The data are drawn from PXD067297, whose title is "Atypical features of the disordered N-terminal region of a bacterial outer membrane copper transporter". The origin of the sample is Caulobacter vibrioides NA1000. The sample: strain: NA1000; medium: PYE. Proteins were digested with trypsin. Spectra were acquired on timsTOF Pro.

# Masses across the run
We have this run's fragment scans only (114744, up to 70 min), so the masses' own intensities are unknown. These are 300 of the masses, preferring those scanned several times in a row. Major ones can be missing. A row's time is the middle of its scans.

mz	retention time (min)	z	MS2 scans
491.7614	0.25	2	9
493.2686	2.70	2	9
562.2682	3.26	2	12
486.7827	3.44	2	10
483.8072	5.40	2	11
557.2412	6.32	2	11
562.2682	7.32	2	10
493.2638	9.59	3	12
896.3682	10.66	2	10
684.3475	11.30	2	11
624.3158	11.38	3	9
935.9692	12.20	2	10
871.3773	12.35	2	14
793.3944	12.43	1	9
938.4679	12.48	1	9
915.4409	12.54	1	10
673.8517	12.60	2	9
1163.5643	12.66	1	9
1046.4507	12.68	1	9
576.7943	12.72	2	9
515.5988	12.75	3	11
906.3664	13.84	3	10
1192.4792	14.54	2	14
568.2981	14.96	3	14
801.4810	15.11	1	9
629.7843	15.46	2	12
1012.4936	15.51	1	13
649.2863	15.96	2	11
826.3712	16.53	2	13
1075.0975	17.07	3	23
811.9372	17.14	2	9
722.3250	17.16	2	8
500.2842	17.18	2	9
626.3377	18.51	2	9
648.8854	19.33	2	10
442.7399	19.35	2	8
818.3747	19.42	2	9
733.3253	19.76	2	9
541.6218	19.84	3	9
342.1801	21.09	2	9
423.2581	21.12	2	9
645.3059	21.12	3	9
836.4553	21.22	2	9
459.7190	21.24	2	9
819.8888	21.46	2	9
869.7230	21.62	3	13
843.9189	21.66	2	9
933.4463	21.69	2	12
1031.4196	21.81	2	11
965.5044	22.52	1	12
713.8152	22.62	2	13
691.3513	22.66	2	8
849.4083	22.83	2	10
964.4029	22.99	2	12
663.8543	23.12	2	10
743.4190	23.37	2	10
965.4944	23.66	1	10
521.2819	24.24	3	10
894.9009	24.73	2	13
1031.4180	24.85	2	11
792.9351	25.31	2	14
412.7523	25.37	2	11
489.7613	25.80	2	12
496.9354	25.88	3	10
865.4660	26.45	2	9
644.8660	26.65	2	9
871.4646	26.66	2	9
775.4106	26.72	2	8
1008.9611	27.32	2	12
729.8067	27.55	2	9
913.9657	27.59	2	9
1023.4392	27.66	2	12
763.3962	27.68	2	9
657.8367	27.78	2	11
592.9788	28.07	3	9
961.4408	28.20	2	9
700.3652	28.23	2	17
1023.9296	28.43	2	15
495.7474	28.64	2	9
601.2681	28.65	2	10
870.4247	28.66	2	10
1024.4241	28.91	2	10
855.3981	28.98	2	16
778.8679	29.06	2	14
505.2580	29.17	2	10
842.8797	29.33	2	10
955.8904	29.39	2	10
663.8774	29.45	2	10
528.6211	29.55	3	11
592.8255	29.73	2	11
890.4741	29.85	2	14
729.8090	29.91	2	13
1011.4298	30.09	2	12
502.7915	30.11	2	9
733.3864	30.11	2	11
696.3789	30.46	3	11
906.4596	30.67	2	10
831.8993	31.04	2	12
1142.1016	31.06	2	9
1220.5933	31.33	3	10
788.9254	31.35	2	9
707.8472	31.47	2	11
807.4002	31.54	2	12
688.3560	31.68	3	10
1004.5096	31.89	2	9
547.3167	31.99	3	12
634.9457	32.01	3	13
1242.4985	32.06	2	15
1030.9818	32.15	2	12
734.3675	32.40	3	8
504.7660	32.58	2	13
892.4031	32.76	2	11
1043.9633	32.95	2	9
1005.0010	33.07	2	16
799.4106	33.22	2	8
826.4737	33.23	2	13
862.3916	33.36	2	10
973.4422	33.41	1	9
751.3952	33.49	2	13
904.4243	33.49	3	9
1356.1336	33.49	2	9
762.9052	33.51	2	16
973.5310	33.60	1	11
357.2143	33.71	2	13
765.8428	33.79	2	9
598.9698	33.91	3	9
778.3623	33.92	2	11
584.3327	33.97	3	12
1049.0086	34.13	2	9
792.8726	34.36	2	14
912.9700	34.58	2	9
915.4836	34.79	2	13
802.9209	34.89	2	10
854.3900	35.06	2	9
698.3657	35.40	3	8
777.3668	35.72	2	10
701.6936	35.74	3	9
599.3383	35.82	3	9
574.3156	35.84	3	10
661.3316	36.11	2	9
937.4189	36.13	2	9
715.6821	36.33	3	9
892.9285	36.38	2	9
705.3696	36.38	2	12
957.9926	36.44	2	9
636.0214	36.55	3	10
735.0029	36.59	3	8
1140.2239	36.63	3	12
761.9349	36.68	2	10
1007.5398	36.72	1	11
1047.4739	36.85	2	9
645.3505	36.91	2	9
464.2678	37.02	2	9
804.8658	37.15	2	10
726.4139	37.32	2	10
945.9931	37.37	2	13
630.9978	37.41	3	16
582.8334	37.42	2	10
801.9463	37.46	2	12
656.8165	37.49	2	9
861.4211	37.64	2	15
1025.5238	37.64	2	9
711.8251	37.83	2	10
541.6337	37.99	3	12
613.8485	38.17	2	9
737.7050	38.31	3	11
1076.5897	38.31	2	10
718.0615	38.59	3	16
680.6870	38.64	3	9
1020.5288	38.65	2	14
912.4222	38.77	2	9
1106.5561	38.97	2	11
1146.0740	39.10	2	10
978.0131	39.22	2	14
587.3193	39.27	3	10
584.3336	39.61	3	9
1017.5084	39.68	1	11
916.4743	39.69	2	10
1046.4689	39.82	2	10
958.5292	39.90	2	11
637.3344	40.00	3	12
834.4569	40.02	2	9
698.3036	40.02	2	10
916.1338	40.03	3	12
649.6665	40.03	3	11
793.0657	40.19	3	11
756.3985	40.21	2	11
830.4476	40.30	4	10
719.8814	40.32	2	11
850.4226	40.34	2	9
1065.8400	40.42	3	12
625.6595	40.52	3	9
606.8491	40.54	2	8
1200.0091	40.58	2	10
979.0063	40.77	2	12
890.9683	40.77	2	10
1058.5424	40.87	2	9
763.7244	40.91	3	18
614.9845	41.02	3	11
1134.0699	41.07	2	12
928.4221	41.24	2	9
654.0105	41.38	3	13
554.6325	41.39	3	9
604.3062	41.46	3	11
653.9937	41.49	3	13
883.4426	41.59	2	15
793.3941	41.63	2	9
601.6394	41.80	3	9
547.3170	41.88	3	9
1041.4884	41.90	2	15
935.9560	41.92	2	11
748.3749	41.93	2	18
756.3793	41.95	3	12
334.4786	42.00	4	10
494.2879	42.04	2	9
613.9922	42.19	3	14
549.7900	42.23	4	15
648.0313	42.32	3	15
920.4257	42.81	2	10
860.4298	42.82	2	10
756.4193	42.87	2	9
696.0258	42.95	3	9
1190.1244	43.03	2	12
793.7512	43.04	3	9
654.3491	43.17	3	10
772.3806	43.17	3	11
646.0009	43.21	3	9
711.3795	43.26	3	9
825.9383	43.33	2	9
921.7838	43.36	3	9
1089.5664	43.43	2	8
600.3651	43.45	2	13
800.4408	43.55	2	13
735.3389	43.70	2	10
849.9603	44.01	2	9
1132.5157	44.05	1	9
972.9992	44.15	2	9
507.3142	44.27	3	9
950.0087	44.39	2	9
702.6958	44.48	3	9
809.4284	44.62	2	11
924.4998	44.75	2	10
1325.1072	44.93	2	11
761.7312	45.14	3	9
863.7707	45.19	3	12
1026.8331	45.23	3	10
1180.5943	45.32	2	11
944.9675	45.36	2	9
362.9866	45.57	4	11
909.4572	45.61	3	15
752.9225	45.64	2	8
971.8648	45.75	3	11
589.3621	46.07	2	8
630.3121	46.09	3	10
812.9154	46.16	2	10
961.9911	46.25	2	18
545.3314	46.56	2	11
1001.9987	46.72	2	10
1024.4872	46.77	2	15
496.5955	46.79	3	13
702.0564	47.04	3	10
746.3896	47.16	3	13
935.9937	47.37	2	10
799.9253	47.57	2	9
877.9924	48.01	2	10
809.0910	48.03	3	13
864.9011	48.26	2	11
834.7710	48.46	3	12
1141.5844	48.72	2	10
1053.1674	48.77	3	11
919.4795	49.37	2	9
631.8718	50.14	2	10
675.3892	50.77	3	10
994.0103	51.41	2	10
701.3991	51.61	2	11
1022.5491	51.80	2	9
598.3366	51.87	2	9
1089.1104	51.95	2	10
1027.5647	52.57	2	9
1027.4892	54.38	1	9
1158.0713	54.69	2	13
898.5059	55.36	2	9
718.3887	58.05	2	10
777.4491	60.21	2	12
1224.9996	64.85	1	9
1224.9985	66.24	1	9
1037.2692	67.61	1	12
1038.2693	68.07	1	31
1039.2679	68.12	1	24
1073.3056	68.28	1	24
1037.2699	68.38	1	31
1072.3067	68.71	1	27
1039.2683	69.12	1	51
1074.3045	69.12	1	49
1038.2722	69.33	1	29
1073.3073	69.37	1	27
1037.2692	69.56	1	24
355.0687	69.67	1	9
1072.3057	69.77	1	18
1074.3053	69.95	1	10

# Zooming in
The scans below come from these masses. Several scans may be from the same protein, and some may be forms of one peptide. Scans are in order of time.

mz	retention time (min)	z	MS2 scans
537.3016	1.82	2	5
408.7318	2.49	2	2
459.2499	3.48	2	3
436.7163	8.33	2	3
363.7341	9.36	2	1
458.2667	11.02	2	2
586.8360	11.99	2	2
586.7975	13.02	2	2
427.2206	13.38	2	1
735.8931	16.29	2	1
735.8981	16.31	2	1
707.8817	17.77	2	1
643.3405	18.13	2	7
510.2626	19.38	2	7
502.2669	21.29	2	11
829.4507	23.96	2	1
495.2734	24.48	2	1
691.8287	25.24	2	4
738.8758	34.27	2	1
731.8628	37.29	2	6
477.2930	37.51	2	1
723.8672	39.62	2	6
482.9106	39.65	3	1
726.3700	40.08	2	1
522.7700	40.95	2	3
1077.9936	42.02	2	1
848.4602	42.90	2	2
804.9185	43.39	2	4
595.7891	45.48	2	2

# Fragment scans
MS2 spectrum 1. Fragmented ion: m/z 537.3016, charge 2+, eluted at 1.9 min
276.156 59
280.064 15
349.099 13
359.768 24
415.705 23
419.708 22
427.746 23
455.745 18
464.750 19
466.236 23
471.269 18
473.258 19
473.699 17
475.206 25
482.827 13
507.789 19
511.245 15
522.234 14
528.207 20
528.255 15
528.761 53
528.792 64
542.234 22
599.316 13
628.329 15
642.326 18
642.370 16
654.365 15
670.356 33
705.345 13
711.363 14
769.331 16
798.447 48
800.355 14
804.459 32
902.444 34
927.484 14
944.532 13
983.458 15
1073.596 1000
Peptide candidates:
  RLAEEAKEK	highly likely, 90%
Protein: ATP synthase subunit b (atpF, Q9AB66)
Ions assigned: parent+ at 1073.596; parent-NH3++ at 528.792; y2+ at 276.156; b7+ at 798.447; b6+ at 670.356; b8+ at 927.484; b5+ at 599.316

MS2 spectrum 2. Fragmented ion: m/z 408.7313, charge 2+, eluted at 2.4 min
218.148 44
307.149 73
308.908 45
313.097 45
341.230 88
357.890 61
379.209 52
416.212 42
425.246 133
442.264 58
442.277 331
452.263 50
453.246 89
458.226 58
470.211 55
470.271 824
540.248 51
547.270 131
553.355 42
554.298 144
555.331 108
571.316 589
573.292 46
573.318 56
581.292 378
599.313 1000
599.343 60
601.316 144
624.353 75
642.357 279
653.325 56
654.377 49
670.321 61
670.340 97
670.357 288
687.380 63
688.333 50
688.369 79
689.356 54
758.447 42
Peptide candidates:
  RLAEEAK	highly likely, 95%
Protein: ATP synthase subunit b (atpF, Q9AB66)
Ions assigned: b5+ at 599.313; b4+ at 470.271; a5+ at 571.316; a4+ at 442.277; b6+ at 670.357; a6+ at 642.357; y5+ at 547.270; b4-NH3+ at 453.246; b3+ at 341.230; y4-H2O+ at 458.226; b6-NH3+ at 653.325; b4-H2O+ at 452.263; y2+ at 218.148

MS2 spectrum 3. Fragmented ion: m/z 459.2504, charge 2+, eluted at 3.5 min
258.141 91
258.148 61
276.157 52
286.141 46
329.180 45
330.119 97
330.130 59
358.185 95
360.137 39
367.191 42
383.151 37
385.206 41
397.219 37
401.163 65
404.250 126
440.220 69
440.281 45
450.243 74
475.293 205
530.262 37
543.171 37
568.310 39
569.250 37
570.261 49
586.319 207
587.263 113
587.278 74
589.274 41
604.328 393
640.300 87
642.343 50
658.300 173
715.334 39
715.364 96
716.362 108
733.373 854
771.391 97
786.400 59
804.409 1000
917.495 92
Compared with scan 1, this peptide measures about 156.10 Da lighter. The peaks in common include that scan's y2+. Moved by the same mass: scan 1's b7+ to 642.343 (b6+ here), b8+ to 771.391 (b7+ here).
Peptide candidates:
  LAEEAKEK	almost certain, 99%
Protein: ATP synthase subunit b (atpF, Q9AB66)
Ions assigned: y7+ at 804.409; y6+ at 733.373; y5+ at 604.328; y5-H2O+ at 586.319; y4+ at 475.293; y3+ at 404.250; b7+ at 771.391; y6-H2O+ at 715.364; y6-H2O++ at 358.185; parent+ at 917.495; parent-H2O++ at 450.243; y2-H2O+ at 258.148; internal AEE at 330.130; y7-H2O+ at 786.400; y2+ at 276.157; b6+ at 642.343; internal EAK at 329.180; y6++ at 367.191

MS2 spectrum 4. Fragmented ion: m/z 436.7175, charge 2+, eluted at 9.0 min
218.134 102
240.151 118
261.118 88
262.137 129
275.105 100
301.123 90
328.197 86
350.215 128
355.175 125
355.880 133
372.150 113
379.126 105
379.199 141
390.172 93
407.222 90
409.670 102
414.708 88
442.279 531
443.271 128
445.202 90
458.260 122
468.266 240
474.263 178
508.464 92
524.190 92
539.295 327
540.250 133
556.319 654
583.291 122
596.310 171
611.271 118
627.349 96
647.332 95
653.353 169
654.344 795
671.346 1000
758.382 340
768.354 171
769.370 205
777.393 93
Peptide candidates:
  NSDNPAVR	highly likely, 90%
Protein: non-reducing end alpha-L-arabinofuranosidase (abfA, A0A0H3C6Q9)
Ions assigned: y6+ at 671.346; y5+ at 556.319; y4+ at 442.279; y7+ at 758.382; y5-NH3+ at 539.295; y3-NH3+ at 328.197

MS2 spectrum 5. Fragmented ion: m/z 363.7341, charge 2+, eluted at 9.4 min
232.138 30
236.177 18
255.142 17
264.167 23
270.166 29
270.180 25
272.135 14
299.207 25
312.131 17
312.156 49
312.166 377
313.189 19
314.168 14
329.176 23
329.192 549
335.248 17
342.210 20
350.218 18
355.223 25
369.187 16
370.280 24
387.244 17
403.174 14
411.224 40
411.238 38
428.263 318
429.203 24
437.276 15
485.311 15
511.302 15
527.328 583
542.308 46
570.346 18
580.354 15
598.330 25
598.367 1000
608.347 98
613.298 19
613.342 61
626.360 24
Peptide candidates:
  KAVVPGR	almost certain, 99%
Protein: ATP synthase subunit a (atpB, A0A0H3C557)
Ions assigned: y6+ at 598.367; y5+ at 527.328; y3+ at 329.192; y3-NH3+ at 312.166; y4+ at 428.263; y4-NH3+ at 411.238; y2+ at 232.138; internal AVV at 270.180; b3+ at 299.207; parent-NH3++ at 355.223; y5++ at 264.167

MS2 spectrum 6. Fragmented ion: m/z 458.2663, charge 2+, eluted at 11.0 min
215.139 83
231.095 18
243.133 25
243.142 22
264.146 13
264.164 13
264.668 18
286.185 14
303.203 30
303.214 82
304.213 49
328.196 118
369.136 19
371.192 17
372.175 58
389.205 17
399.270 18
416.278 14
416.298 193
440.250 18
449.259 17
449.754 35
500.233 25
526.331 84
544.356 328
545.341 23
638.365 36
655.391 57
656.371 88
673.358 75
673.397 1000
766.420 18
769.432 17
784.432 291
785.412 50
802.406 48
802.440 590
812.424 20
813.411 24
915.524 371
Peptide candidates:
  LEEQIKR	almost certain, 99%
Protein: ATP synthase subunit b (atpF, Q9AB66)
Ions assigned: y5+ at 673.397; y6+ at 802.440; parent+ at 915.524; y4+ at 544.356; y6-H2O+ at 784.432; y3+ at 416.298; y5-H2O++ at 328.196; y5-NH3+ at 656.371; a2+ at 215.139; y2+ at 303.214; b3+ at 372.175; y5-H2O+ at 655.391; y6-NH3+ at 785.412; parent-NH3++ at 449.754; b2+ at 243.133; b4+ at 500.233; y3-NH3+ at 399.270; parent-H2O++ at 449.259; internal EQI at 371.192; y2-NH3+ at 286.185

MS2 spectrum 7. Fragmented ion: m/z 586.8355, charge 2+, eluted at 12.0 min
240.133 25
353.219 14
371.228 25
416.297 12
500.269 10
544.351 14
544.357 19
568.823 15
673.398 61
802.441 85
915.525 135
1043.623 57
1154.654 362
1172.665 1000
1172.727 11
Against scan 6, this peptide measures about 257.14 Da heavier. The peaks in common include that scan's y3+, y4+, y5+ and y6+. Shifted by that mass: scan 6's b2+ to 500.269 (b4+ here).
Peptide candidates:
  EKLEEQIKR	almost certain, 99%
Protein: ATP synthase subunit b (atpF, Q9AB66)
Ions assigned: parent+ at 1172.665; y7+ at 915.525; y6+ at 802.441; y5+ at 673.398; y8+ at 1043.623; b2-H2O+ at 240.133; b3+ at 371.228; y4+ at 544.357; b3-H2O+ at 353.219; y3+ at 416.297; b4+ at 500.269

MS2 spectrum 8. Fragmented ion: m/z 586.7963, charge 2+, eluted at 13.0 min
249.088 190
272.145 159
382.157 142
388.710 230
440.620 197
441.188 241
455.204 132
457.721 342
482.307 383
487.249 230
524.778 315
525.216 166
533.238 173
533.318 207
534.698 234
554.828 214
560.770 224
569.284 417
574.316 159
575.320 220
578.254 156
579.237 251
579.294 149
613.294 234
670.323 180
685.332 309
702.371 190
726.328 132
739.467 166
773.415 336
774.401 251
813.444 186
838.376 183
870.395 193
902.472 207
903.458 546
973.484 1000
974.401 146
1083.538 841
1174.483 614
Peptide candidates:
  AQAEAQAAADVK	almost certain, 99%
Protein: ATP synthase subunit b (atpF, Q9AB66)
Ions assigned: y10+ at 973.484; y11-H2O+ at 1083.538; y8+ at 773.415; y10++ at 487.249; y9+ at 902.472; y7+ at 702.371; b7+ at 670.323; y6+ at 574.316

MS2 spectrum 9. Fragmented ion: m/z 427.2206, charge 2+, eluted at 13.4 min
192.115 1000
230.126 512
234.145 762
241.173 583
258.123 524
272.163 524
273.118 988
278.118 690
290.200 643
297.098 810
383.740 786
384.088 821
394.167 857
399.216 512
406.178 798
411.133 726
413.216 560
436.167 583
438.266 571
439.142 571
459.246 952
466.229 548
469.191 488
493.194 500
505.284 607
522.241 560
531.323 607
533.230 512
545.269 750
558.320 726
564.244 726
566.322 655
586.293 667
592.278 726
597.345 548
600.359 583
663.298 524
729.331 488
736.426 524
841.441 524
Peptide candidates: unknown

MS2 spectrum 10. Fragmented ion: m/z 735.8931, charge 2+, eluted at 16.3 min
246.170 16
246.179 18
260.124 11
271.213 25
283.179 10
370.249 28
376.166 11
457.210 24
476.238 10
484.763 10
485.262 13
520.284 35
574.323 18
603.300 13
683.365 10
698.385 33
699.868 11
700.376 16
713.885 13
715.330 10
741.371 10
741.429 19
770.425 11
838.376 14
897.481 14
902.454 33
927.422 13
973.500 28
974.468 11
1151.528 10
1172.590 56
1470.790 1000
Peptide candidates:
  K(+57.02)IAQAEAQAAADVK	less likely, 35%
Protein: ATP synthase subunit b (atpF, Q9AB66), if the peptide is right
Ions assigned: parent+ at 1470.790; y12+ at 1172.590; b10++ at 520.284; b6+ at 698.385; y9+ at 902.454; y10+ at 973.500; b3+ at 370.249; a2+ at 271.213; y2+ at 246.179; y6+ at 574.323; b8+ at 897.481; b9++ at 484.763

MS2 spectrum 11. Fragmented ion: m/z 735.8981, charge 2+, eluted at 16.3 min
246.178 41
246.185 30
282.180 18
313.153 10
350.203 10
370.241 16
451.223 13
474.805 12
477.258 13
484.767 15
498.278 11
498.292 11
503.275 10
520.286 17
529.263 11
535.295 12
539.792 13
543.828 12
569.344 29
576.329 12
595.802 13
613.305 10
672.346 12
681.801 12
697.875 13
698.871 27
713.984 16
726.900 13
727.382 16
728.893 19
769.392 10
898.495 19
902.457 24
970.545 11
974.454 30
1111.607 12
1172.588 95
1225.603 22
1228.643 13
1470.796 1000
Peptide candidates:
  K(+57.02)IAQAEAQAAADVK	less likely, 35%
Protein: ATP synthase subunit b (atpF, Q9AB66), if the peptide is right
Ions assigned: y12+ at 1172.588; y2+ at 246.178; b5+ at 569.344; y9+ at 902.457; b12+ at 1225.603; b2-NH3+ at 282.180; b10++ at 520.286; parent-NH3++ at 727.382; b3+ at 370.241; b9++ at 484.767; parent-H2O++ at 726.900; b4+ at 498.292; y5+ at 503.275; b12++ at 613.305

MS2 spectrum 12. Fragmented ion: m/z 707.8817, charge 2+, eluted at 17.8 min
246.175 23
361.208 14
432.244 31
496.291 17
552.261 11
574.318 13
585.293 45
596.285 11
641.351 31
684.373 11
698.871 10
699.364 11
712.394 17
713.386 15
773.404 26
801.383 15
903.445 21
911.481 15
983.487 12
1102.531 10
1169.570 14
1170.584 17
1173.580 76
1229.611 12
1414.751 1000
Peptide candidates:
  KIAQAEAQ(+0.98)AAADVK	more likely than not, 80%
  KIAQ(+0.98)AEAQAAADVK	less likely, 10%
Protein: ATP synthase subunit b (atpF, Q9AB66)
Ions assigned under the best match: parent+ at 1414.751; y12+ at 1173.580; b12++ at 585.293; b6+ at 641.351; y4+ at 432.244; y9+ at 903.445; b7+ at 712.394; b12+ at 1169.570; y3+ at 361.208; y6+ at 574.318; parent-NH3++ at 699.364; y11+ at 1102.531; parent-H2O++ at 698.871

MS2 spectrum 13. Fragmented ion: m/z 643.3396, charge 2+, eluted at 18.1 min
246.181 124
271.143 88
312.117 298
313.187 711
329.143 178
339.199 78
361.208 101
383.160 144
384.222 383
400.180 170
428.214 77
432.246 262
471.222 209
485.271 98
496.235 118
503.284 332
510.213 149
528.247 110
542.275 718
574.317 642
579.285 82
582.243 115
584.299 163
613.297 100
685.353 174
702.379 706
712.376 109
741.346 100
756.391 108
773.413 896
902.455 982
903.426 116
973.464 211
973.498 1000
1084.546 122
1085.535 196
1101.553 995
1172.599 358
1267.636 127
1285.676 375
Relative to scan 8, the neutral mass is about 113.09 Da heavier. The peaks in common include that scan's y6+, y7+, y8+, y9+ and y10+.
Peptide candidates:
  IAQAEAQAAADVK	almost certain, 99%
Protein: ATP synthase subunit b (atpF, Q9AB66)
Ions assigned: y10+ at 973.498; y11+ at 1101.553; y9+ at 902.455; y8+ at 773.413; y11-H2O++ at 542.275; b3+ at 313.187; y7+ at 702.379; y6+ at 574.317; b4+ at 384.222; parent+ at 1285.676; y12+ at 1172.599; y5+ at 503.284; y4+ at 432.246; internal QAE at 329.143; y7-NH3+ at 685.353; internal AQAE at 400.180; b6+ at 584.299; y2+ at 246.181; y11-NH3+ at 1084.546; b5-NH3+ at 496.235; y8-NH3+ at 756.391; y3+ at 361.208; y5-H2O+ at 485.271

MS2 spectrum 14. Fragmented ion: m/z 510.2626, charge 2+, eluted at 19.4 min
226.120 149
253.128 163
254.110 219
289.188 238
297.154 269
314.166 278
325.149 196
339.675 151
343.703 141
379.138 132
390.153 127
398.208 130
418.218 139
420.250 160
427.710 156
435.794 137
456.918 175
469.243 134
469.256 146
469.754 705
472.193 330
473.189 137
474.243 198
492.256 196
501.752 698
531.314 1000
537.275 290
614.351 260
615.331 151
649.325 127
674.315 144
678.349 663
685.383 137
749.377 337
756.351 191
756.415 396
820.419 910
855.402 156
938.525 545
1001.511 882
Peptide candidates:
  QAAAM(+15.99)LEAAK	almost certain, 99%
Protein: ATP synthase subunit b (atpF, Q9AB66)
Ions assigned: y5+ at 531.314; y8+ at 820.419; parent-NH3++ at 501.752; y6+ at 678.349; y7+ at 749.377; b5-NH3+ at 472.193; y6-CH4SO+ at 614.351; y3+ at 289.188; b3-NH3+ at 254.110; b4-NH3+ at 325.149; b3-H2O+ at 253.128; b9-H2O+ at 855.402; y6++ at 339.675; y7-CH4SO+ at 685.383

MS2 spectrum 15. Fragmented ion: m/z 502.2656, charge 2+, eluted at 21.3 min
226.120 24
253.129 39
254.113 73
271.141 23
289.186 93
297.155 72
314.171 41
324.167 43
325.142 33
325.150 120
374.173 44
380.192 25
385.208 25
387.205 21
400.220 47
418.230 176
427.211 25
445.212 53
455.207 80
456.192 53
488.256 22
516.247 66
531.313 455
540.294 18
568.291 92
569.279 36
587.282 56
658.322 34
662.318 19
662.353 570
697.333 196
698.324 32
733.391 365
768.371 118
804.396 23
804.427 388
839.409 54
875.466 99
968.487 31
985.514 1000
Compared with scan 14, the neutral mass is about 15.99 Da lighter. The peaks in common include that scan's y3+ and y5+. Moved by the same mass: scan 14's y6+ to 662.353, y7+ to 733.391, y8+ to 804.427.
Peptide candidates:
  QAAAMLEAAK	almost certain, 99%
Protein: ATP synthase subunit b (atpF, Q9AB66)
Ions assigned: y6+ at 662.353; y5+ at 531.313; y8+ at 804.427; y7+ at 733.391; b7-H2O+ at 697.333; y4+ at 418.230; b4-NH3+ at 325.150; b8-H2O+ at 768.371; y9+ at 875.466; y3+ at 289.186; b6-H2O+ at 568.291; b5-H2O+ at 455.207; b3-NH3+ at 254.113; b9-H2O+ at 839.409; b5-NH3+ at 456.192; internal AMLE at 445.212; y4-H2O+ at 400.220; internal MLE at 374.173; b4-H2O+ at 324.167; internal LEA at 314.171; b3-H2O+ at 253.129; b6-NH3+ at 569.279; b7-NH3+ at 698.324; internal LEAA at 385.208; b3+ at 271.141; internal AAML at 387.205

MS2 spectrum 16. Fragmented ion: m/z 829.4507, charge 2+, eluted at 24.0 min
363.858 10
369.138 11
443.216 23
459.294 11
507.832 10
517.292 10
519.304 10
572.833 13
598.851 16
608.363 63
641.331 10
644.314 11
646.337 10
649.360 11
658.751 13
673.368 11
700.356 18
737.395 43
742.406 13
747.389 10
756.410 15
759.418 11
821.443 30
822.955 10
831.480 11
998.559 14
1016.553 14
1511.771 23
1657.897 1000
Relative to scan 3, this peptide measures about 740.40 Da heavier. Moved by the same mass, divided by the ion's charge: that scan's b7+ to 1511.771 (b13+ here), y2+ to 1016.553 (y8+ here), y6++ to 737.395 (y12++ here).
Peptide candidates:
  LAEEAKEKLEEQIK	highly likely, 90%
Protein: ATP synthase subunit b (atpF, Q9AB66)
Ions assigned: parent+ at 1657.897; y12++ at 737.395; b13+ at 1511.771; b4+ at 443.216; b13++ at 756.410; y8-H2O+ at 998.559; y8+ at 1016.553; y6-NH3+ at 742.406; y9++ at 572.833; y6+ at 759.418; y5+ at 646.337; b13-H2O++ at 747.389; y4+ at 517.292

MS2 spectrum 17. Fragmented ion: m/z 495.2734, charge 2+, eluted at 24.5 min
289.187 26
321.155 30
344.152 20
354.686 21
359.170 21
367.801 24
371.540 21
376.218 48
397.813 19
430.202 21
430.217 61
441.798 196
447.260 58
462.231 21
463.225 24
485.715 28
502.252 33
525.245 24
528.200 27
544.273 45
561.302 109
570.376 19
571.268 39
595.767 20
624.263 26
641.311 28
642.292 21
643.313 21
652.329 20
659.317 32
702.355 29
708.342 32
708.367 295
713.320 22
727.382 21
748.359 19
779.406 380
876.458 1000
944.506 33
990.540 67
Peptide candidates:
  IPAFNASAAK	almost certain, 99%
Protein: non-reducing end alpha-L-arabinofuranosidase (abfA, A0A0H3C6Q9)
Ions assigned: y9+ at 876.458; y8+ at 779.406; y7+ at 708.367; y6+ at 561.302; y9-NH3++ at 430.217; y5+ at 447.260; y4+ at 376.218; y6-NH3+ at 544.273; y3+ at 289.187; y7++ at 354.686

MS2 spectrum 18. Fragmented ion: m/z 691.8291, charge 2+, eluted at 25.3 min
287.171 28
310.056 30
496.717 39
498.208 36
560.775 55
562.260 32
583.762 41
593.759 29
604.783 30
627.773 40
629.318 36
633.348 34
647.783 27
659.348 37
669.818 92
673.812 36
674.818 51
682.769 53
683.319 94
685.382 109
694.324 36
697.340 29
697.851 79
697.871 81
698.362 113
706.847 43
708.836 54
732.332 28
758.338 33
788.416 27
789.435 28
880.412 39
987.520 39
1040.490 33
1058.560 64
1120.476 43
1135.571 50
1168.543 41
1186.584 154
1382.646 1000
Peptide candidates: no peptide assigned

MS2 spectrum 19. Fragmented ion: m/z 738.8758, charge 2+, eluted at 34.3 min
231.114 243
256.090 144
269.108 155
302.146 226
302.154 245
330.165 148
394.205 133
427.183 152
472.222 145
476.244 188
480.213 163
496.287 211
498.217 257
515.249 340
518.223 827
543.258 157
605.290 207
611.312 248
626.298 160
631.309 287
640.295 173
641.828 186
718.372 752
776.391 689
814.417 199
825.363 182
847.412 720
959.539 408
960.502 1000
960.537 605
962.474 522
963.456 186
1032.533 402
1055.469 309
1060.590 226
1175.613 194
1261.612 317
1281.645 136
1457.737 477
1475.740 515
Peptide candidates: not identified
Part of the spectrum fits: TLDNALEIEAETR/2 at m/z 737.87, with b3+ at 330.165; y4+ at 476.244; b5+ at 515.249; y5+ at 605.290; y6+ at 718.372; y7+ at 847.412; y8+ at 960.502

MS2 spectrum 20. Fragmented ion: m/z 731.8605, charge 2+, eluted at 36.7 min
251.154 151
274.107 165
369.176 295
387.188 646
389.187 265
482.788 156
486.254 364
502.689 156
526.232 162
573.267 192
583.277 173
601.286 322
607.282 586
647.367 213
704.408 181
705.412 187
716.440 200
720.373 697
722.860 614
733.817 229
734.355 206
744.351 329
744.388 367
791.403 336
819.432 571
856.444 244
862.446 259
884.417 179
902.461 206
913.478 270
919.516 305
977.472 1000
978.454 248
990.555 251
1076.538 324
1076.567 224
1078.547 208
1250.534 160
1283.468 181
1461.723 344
Peptide candidates:
  GDTLVDAAIGQM(+15.99)GAK	almost certain, 99%
Protein: ATP synthase subunit b (atpF, Q9AB66)
Ions assigned: y10+ at 977.472; y7+ at 720.373; b4+ at 387.188; parent-H2O++ at 722.860; y6+ at 607.282; b5+ at 486.254; y8+ at 791.403; y11+ at 1076.538; b6+ at 601.286; b4-H2O+ at 369.176; b10+ at 913.478; y9+ at 862.446; b9+ at 856.444; b6-H2O+ at 583.277; b3+ at 274.107

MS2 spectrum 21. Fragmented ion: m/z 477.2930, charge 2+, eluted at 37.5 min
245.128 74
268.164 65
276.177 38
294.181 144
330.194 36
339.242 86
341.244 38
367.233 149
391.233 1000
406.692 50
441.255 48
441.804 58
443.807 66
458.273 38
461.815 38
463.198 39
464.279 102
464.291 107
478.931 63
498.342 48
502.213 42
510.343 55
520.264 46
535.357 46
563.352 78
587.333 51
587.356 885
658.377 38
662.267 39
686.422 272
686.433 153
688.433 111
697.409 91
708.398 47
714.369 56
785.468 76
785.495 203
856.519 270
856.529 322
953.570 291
Peptide candidates:
  PAVVPVPFK	almost certain, 99%
Protein: non-reducing end alpha-L-arabinofuranosidase (abfA, A0A0H3C6Q9)
Ions assigned: y3+ at 391.233; y5+ at 587.356; y8+ at 856.529; y6+ at 686.422; y7+ at 785.495; b4+ at 367.233; y2+ at 294.181; b5+ at 464.291; b6+ at 563.352; internal PF at 245.128; b3+ at 268.164; a6+ at 535.357

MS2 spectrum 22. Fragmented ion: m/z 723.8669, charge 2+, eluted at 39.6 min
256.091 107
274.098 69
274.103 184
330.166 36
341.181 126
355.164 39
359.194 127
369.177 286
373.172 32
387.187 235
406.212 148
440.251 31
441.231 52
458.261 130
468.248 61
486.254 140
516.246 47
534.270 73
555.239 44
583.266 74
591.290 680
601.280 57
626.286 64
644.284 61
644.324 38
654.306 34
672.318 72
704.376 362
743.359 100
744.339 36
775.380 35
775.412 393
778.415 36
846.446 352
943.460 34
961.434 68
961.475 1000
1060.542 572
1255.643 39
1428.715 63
Compared with scan 20, the neutral mass is about 15.99 Da lighter. Shared peaks include scan 20's b3+, b4+, b5+ and b6+. Shifted by that mass: that scan's y6+ to 591.290, y7+ to 704.376, y8+ to 775.412, y9+ to 846.446, y10+ to 961.475.
Peptide candidates:
  GDTLVDAAIGQMGAK	almost certain, 99%
Protein: ATP synthase subunit b (atpF, Q9AB66)
Ions assigned: y10+ at 961.475; y6+ at 591.290; y11+ at 1060.542; y8+ at 775.412; y7+ at 704.376; y9+ at 846.446; b4-H2O+ at 369.177; b4+ at 387.187; b3+ at 274.103; y4+ at 406.212; b5+ at 486.254; a5+ at 458.261; a4+ at 359.194; b3-H2O+ at 256.091; b8+ at 743.359; b6-H2O+ at 583.266; y5+ at 534.270; b7+ at 672.318; b5-H2O+ at 468.248; b6+ at 601.280; a7+ at 644.324; internal DTL at 330.166; b7-H2O+ at 654.306; y10-H2O+ at 943.460

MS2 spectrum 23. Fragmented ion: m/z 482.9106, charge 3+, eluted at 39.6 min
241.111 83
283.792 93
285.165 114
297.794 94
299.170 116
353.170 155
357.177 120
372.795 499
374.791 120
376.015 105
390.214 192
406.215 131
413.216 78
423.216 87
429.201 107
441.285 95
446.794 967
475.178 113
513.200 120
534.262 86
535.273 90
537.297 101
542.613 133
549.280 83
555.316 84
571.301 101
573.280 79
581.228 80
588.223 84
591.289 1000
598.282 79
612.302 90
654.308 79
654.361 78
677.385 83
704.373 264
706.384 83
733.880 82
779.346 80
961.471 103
The same neutral mass as scan 22, at another charge and at about the same time. Recurring here: that scan's y4+, y5+, y6+, y7+ and y10+.
Peptide candidates:
  GDTLVDAAIGQMGAK	highly likely, 90%
Protein: ATP synthase subunit b (atpF, Q9AB66)
Ions assigned: y6+ at 591.289; y7+ at 704.373; y4+ at 406.215; internal VDAA at 357.177; internal IGQ at 299.170; y10+ at 961.471; y5+ at 534.262; b7-H2O+ at 654.308

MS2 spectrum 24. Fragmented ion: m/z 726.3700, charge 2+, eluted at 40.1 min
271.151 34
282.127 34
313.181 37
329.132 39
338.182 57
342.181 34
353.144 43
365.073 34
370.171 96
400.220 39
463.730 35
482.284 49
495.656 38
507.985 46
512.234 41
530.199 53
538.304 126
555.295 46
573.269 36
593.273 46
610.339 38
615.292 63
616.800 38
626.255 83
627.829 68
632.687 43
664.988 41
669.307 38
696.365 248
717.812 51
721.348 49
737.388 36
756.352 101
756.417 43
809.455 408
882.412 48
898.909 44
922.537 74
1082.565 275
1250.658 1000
Peptide candidates:
  SNPAC(+57.02)LISAVTYR	almost certain, 99%
Protein: Glyoxalase family protein (CCNA_01338, A0A0H3C7N5)
Ions assigned: y11+ at 1250.658; y7+ at 809.455; y9+ at 1082.565; y6+ at 696.365; y4+ at 538.304; b4+ at 370.171; b6-NH3+ at 626.255; y8+ at 922.537; y2+ at 338.182; b5+ at 530.199; internal PAC(+57.02)LI at 555.295; b4-NH3+ at 353.144

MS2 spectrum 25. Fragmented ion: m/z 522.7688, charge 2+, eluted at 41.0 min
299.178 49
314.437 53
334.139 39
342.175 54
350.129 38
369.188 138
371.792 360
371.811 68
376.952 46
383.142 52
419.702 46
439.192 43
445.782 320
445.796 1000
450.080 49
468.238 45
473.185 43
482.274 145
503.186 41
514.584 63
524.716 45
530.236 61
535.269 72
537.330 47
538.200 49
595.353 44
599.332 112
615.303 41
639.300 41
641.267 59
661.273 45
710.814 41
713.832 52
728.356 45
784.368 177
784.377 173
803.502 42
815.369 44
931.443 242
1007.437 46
Peptide candidates:
  LFGNMLGGHV	highly likely, 90%
Protein: ATP synthase subunit a (atpB, A0A0H3C557)
Ions assigned: y9+ at 931.443; y8+ at 784.377; y5+ at 482.274; y4+ at 369.188

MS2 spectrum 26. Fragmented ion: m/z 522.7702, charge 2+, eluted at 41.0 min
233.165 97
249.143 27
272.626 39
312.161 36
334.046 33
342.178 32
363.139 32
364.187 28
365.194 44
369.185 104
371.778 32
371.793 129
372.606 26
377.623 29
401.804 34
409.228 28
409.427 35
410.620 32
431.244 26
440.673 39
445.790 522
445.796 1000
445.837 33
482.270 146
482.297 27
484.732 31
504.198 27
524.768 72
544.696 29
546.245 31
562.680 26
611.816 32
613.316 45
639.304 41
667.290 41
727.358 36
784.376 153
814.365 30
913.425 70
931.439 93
The same precursor as scan 25 and at about the same time. The peaks in common include that scan's y4+, y5+, y8+ and y9+.
Peptide candidates:
  LFGNMLGGHV	almost certain, 99%
Protein: ATP synthase subunit a (atpB, A0A0H3C557)
Ions assigned: y8+ at 784.376; y5+ at 482.270; y4+ at 369.185; a2+ at 233.165; y9+ at 931.439; y6+ at 613.316; internal LGGH at 365.194; y3+ at 312.161; y7+ at 727.358; b5-NH3+ at 546.245; y7++ at 364.187

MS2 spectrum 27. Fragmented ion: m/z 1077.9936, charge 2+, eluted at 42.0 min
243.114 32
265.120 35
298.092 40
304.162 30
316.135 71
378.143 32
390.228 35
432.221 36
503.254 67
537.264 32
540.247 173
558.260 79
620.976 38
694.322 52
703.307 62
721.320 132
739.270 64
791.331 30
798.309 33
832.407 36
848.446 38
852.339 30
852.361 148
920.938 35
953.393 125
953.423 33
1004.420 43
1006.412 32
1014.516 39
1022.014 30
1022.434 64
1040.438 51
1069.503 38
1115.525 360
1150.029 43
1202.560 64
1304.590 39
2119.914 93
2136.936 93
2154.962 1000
Peptide candidates:
  EWIEYMTSPGEDTLAQER	highly likely, 90%
Protein: non-reducing end alpha-L-arabinofuranosidase (abfA, A0A0H3C6Q9)
Ions assigned: parent+ at 2154.962; y10+ at 1115.525; b4-H2O+ at 540.247; b6+ at 852.361; b5+ at 721.320; b7+ at 953.393; b4+ at 558.260; b2+ at 316.135; y4+ at 503.254; b8-H2O+ at 1022.434; y11+ at 1202.560; b5-H2O+ at 703.307; b8+ at 1040.438; y3+ at 432.221; y7+ at 832.407; y2+ at 304.162

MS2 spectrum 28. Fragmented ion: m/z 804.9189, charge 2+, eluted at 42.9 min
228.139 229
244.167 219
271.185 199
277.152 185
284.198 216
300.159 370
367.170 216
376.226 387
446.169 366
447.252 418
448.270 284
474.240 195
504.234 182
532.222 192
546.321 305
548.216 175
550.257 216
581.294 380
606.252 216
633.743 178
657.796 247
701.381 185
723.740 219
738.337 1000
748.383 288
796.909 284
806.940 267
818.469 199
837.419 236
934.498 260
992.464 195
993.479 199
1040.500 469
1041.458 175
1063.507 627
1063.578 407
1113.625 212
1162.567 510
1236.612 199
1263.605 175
Peptide candidates:
  IYVAVANMALDDSVK	highly likely, 90%
Protein: non-reducing end alpha-L-arabinofuranosidase (abfA, A0A0H3C6Q9)
Ions assigned: y10+ at 1063.507; y11+ at 1162.567; b4+ at 447.252; b3+ at 376.226; b5+ at 546.321; y14++ at 748.383; y9+ at 992.464; b2+ at 277.152

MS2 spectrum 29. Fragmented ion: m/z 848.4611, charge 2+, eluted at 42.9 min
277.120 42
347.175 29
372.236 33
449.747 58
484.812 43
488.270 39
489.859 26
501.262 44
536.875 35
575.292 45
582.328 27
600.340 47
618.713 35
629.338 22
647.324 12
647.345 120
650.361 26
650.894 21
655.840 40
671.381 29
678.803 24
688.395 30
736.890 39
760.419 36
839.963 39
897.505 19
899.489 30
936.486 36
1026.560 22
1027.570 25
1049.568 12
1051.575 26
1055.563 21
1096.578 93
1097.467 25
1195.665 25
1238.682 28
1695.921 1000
Peptide candidates: no peptide assigned

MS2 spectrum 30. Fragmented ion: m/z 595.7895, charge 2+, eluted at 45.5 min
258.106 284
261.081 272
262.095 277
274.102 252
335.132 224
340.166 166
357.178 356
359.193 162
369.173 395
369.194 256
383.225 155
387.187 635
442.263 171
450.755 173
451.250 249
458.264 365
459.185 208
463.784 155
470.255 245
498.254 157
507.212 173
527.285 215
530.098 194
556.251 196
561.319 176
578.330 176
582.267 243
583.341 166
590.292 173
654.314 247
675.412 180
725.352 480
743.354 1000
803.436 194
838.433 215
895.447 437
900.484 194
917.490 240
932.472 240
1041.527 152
Compared with scan 22, the neutral mass is about 256.15 Da lighter. Recurring here: that scan's b3+, b4+ and b8+. Moved by the same mass: scan 22's y6+ to 335.132 (y3+ here), y9+ to 590.292 (y6+ here).
Peptide candidates:
  GDTLVDAAIGQM	almost certain, 99%
Protein: ATP synthase subunit b (atpF, Q9AB66)
Ions assigned: b8+ at 743.354; b4+ at 387.187; b8-H2O+ at 725.352; b10-H2O+ at 895.447; b4-H2O+ at 369.173; internal VDAA at 357.178; internal DAA at 258.106; b3+ at 274.102; b7-H2O+ at 654.314; y9+ at 917.490; y3+ at 335.132; b9-H2O+ at 838.433; y6+ at 590.292; a4+ at 359.193; b11+ at 1041.527

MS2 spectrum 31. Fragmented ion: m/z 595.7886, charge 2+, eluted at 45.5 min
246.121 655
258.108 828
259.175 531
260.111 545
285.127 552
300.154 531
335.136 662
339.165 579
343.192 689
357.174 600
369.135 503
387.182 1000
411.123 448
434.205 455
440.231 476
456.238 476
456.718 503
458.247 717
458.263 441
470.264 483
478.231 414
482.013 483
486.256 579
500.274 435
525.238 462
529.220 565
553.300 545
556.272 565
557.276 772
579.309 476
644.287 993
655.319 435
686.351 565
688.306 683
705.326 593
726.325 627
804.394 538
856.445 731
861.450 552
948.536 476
Peptide candidates:
  GDTLVDAAIGQM	about even, 40%
Protein: ATP synthase subunit b (atpF, Q9AB66), if the peptide is right
Ions assigned: b4+ at 387.182; internal DAA at 258.108; b9+ at 856.445; y7-NH3+ at 688.306; y3+ at 335.136; internal VDAA at 357.174; y7+ at 705.326; b5+ at 486.256; y8+ at 804.394; a5+ at 458.263

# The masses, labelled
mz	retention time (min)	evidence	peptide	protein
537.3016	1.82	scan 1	RLAEEAKEK	atpF
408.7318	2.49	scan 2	RLAEEAK	atpF
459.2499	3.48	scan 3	LAEEAKEK	atpF
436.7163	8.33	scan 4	NSDNPAVR	abfA
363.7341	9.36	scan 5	KAVVPGR	atpB
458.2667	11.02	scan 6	LEEQIKR	atpF
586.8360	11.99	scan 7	EKLEEQIKR	atpF
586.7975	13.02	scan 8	AQAEAQAAADVK	atpF
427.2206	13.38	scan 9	no label	-
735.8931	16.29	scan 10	K(+57.02)IAQAEAQAAADVK (only a guess)	atpF, if the peptide is right
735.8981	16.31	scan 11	K(+57.02)IAQAEAQAAADVK (only a guess)	atpF, if the peptide is right
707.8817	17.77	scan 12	KIAQAEAQ(+0.98)AAADVK (site uncertain)	atpF
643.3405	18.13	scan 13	IAQAEAQAAADVK	atpF
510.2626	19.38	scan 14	QAAAM(+15.99)LEAAK	atpF
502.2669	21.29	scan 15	QAAAMLEAAK	atpF
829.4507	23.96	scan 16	LAEEAKEKLEEQIK	atpF
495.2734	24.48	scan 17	IPAFNASAAK	abfA
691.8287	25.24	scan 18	no label	-
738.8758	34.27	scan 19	no label	-
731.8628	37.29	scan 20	GDTLVDAAIGQM(+15.99)GAK	atpF
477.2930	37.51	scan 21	PAVVPVPFK	abfA
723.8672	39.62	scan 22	GDTLVDAAIGQMGAK	atpF
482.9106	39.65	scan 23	GDTLVDAAIGQMGAK	atpF
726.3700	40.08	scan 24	SNPAC(+57.02)LISAVTYR	Glyoxalase family protein (A0A0H3C7N5)
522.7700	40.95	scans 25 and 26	LFGNMLGGHV	atpB
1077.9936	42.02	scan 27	EWIEYMTSPGEDTLAQER	abfA
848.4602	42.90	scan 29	no label	-
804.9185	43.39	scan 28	IYVAVANMALDDSVK	abfA
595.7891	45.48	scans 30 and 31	GDTLVDAAIGQM	atpF

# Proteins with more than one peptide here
- Scans 1, 2, 3, 6, 7, 8, 12, 13, 14, 15, 16, 20, 22, 23 and 30: 12 peptides of ATP synthase subunit b (atpF, Q9AB66). These scans cover residues 79-88, 93-108, 116-129 and 153-167 of its 169 residues. Scans 10, 11 and 31 may belong here too.
- Scans 4, 17, 21, 27 and 28: 5 peptides of non-reducing end alpha-L-arabinofuranosidase (abfA, A0A0H3C6Q9). These scans cover residues 161-178, 224-231, 422-431, 437-451 and 484-492 of its 516 residues.
- Scans 5, 25 and 26: 2 peptides of ATP synthase subunit a (atpB, A0A0H3C557). These scans cover residues 55-61 and 179-188 of its 253 residues.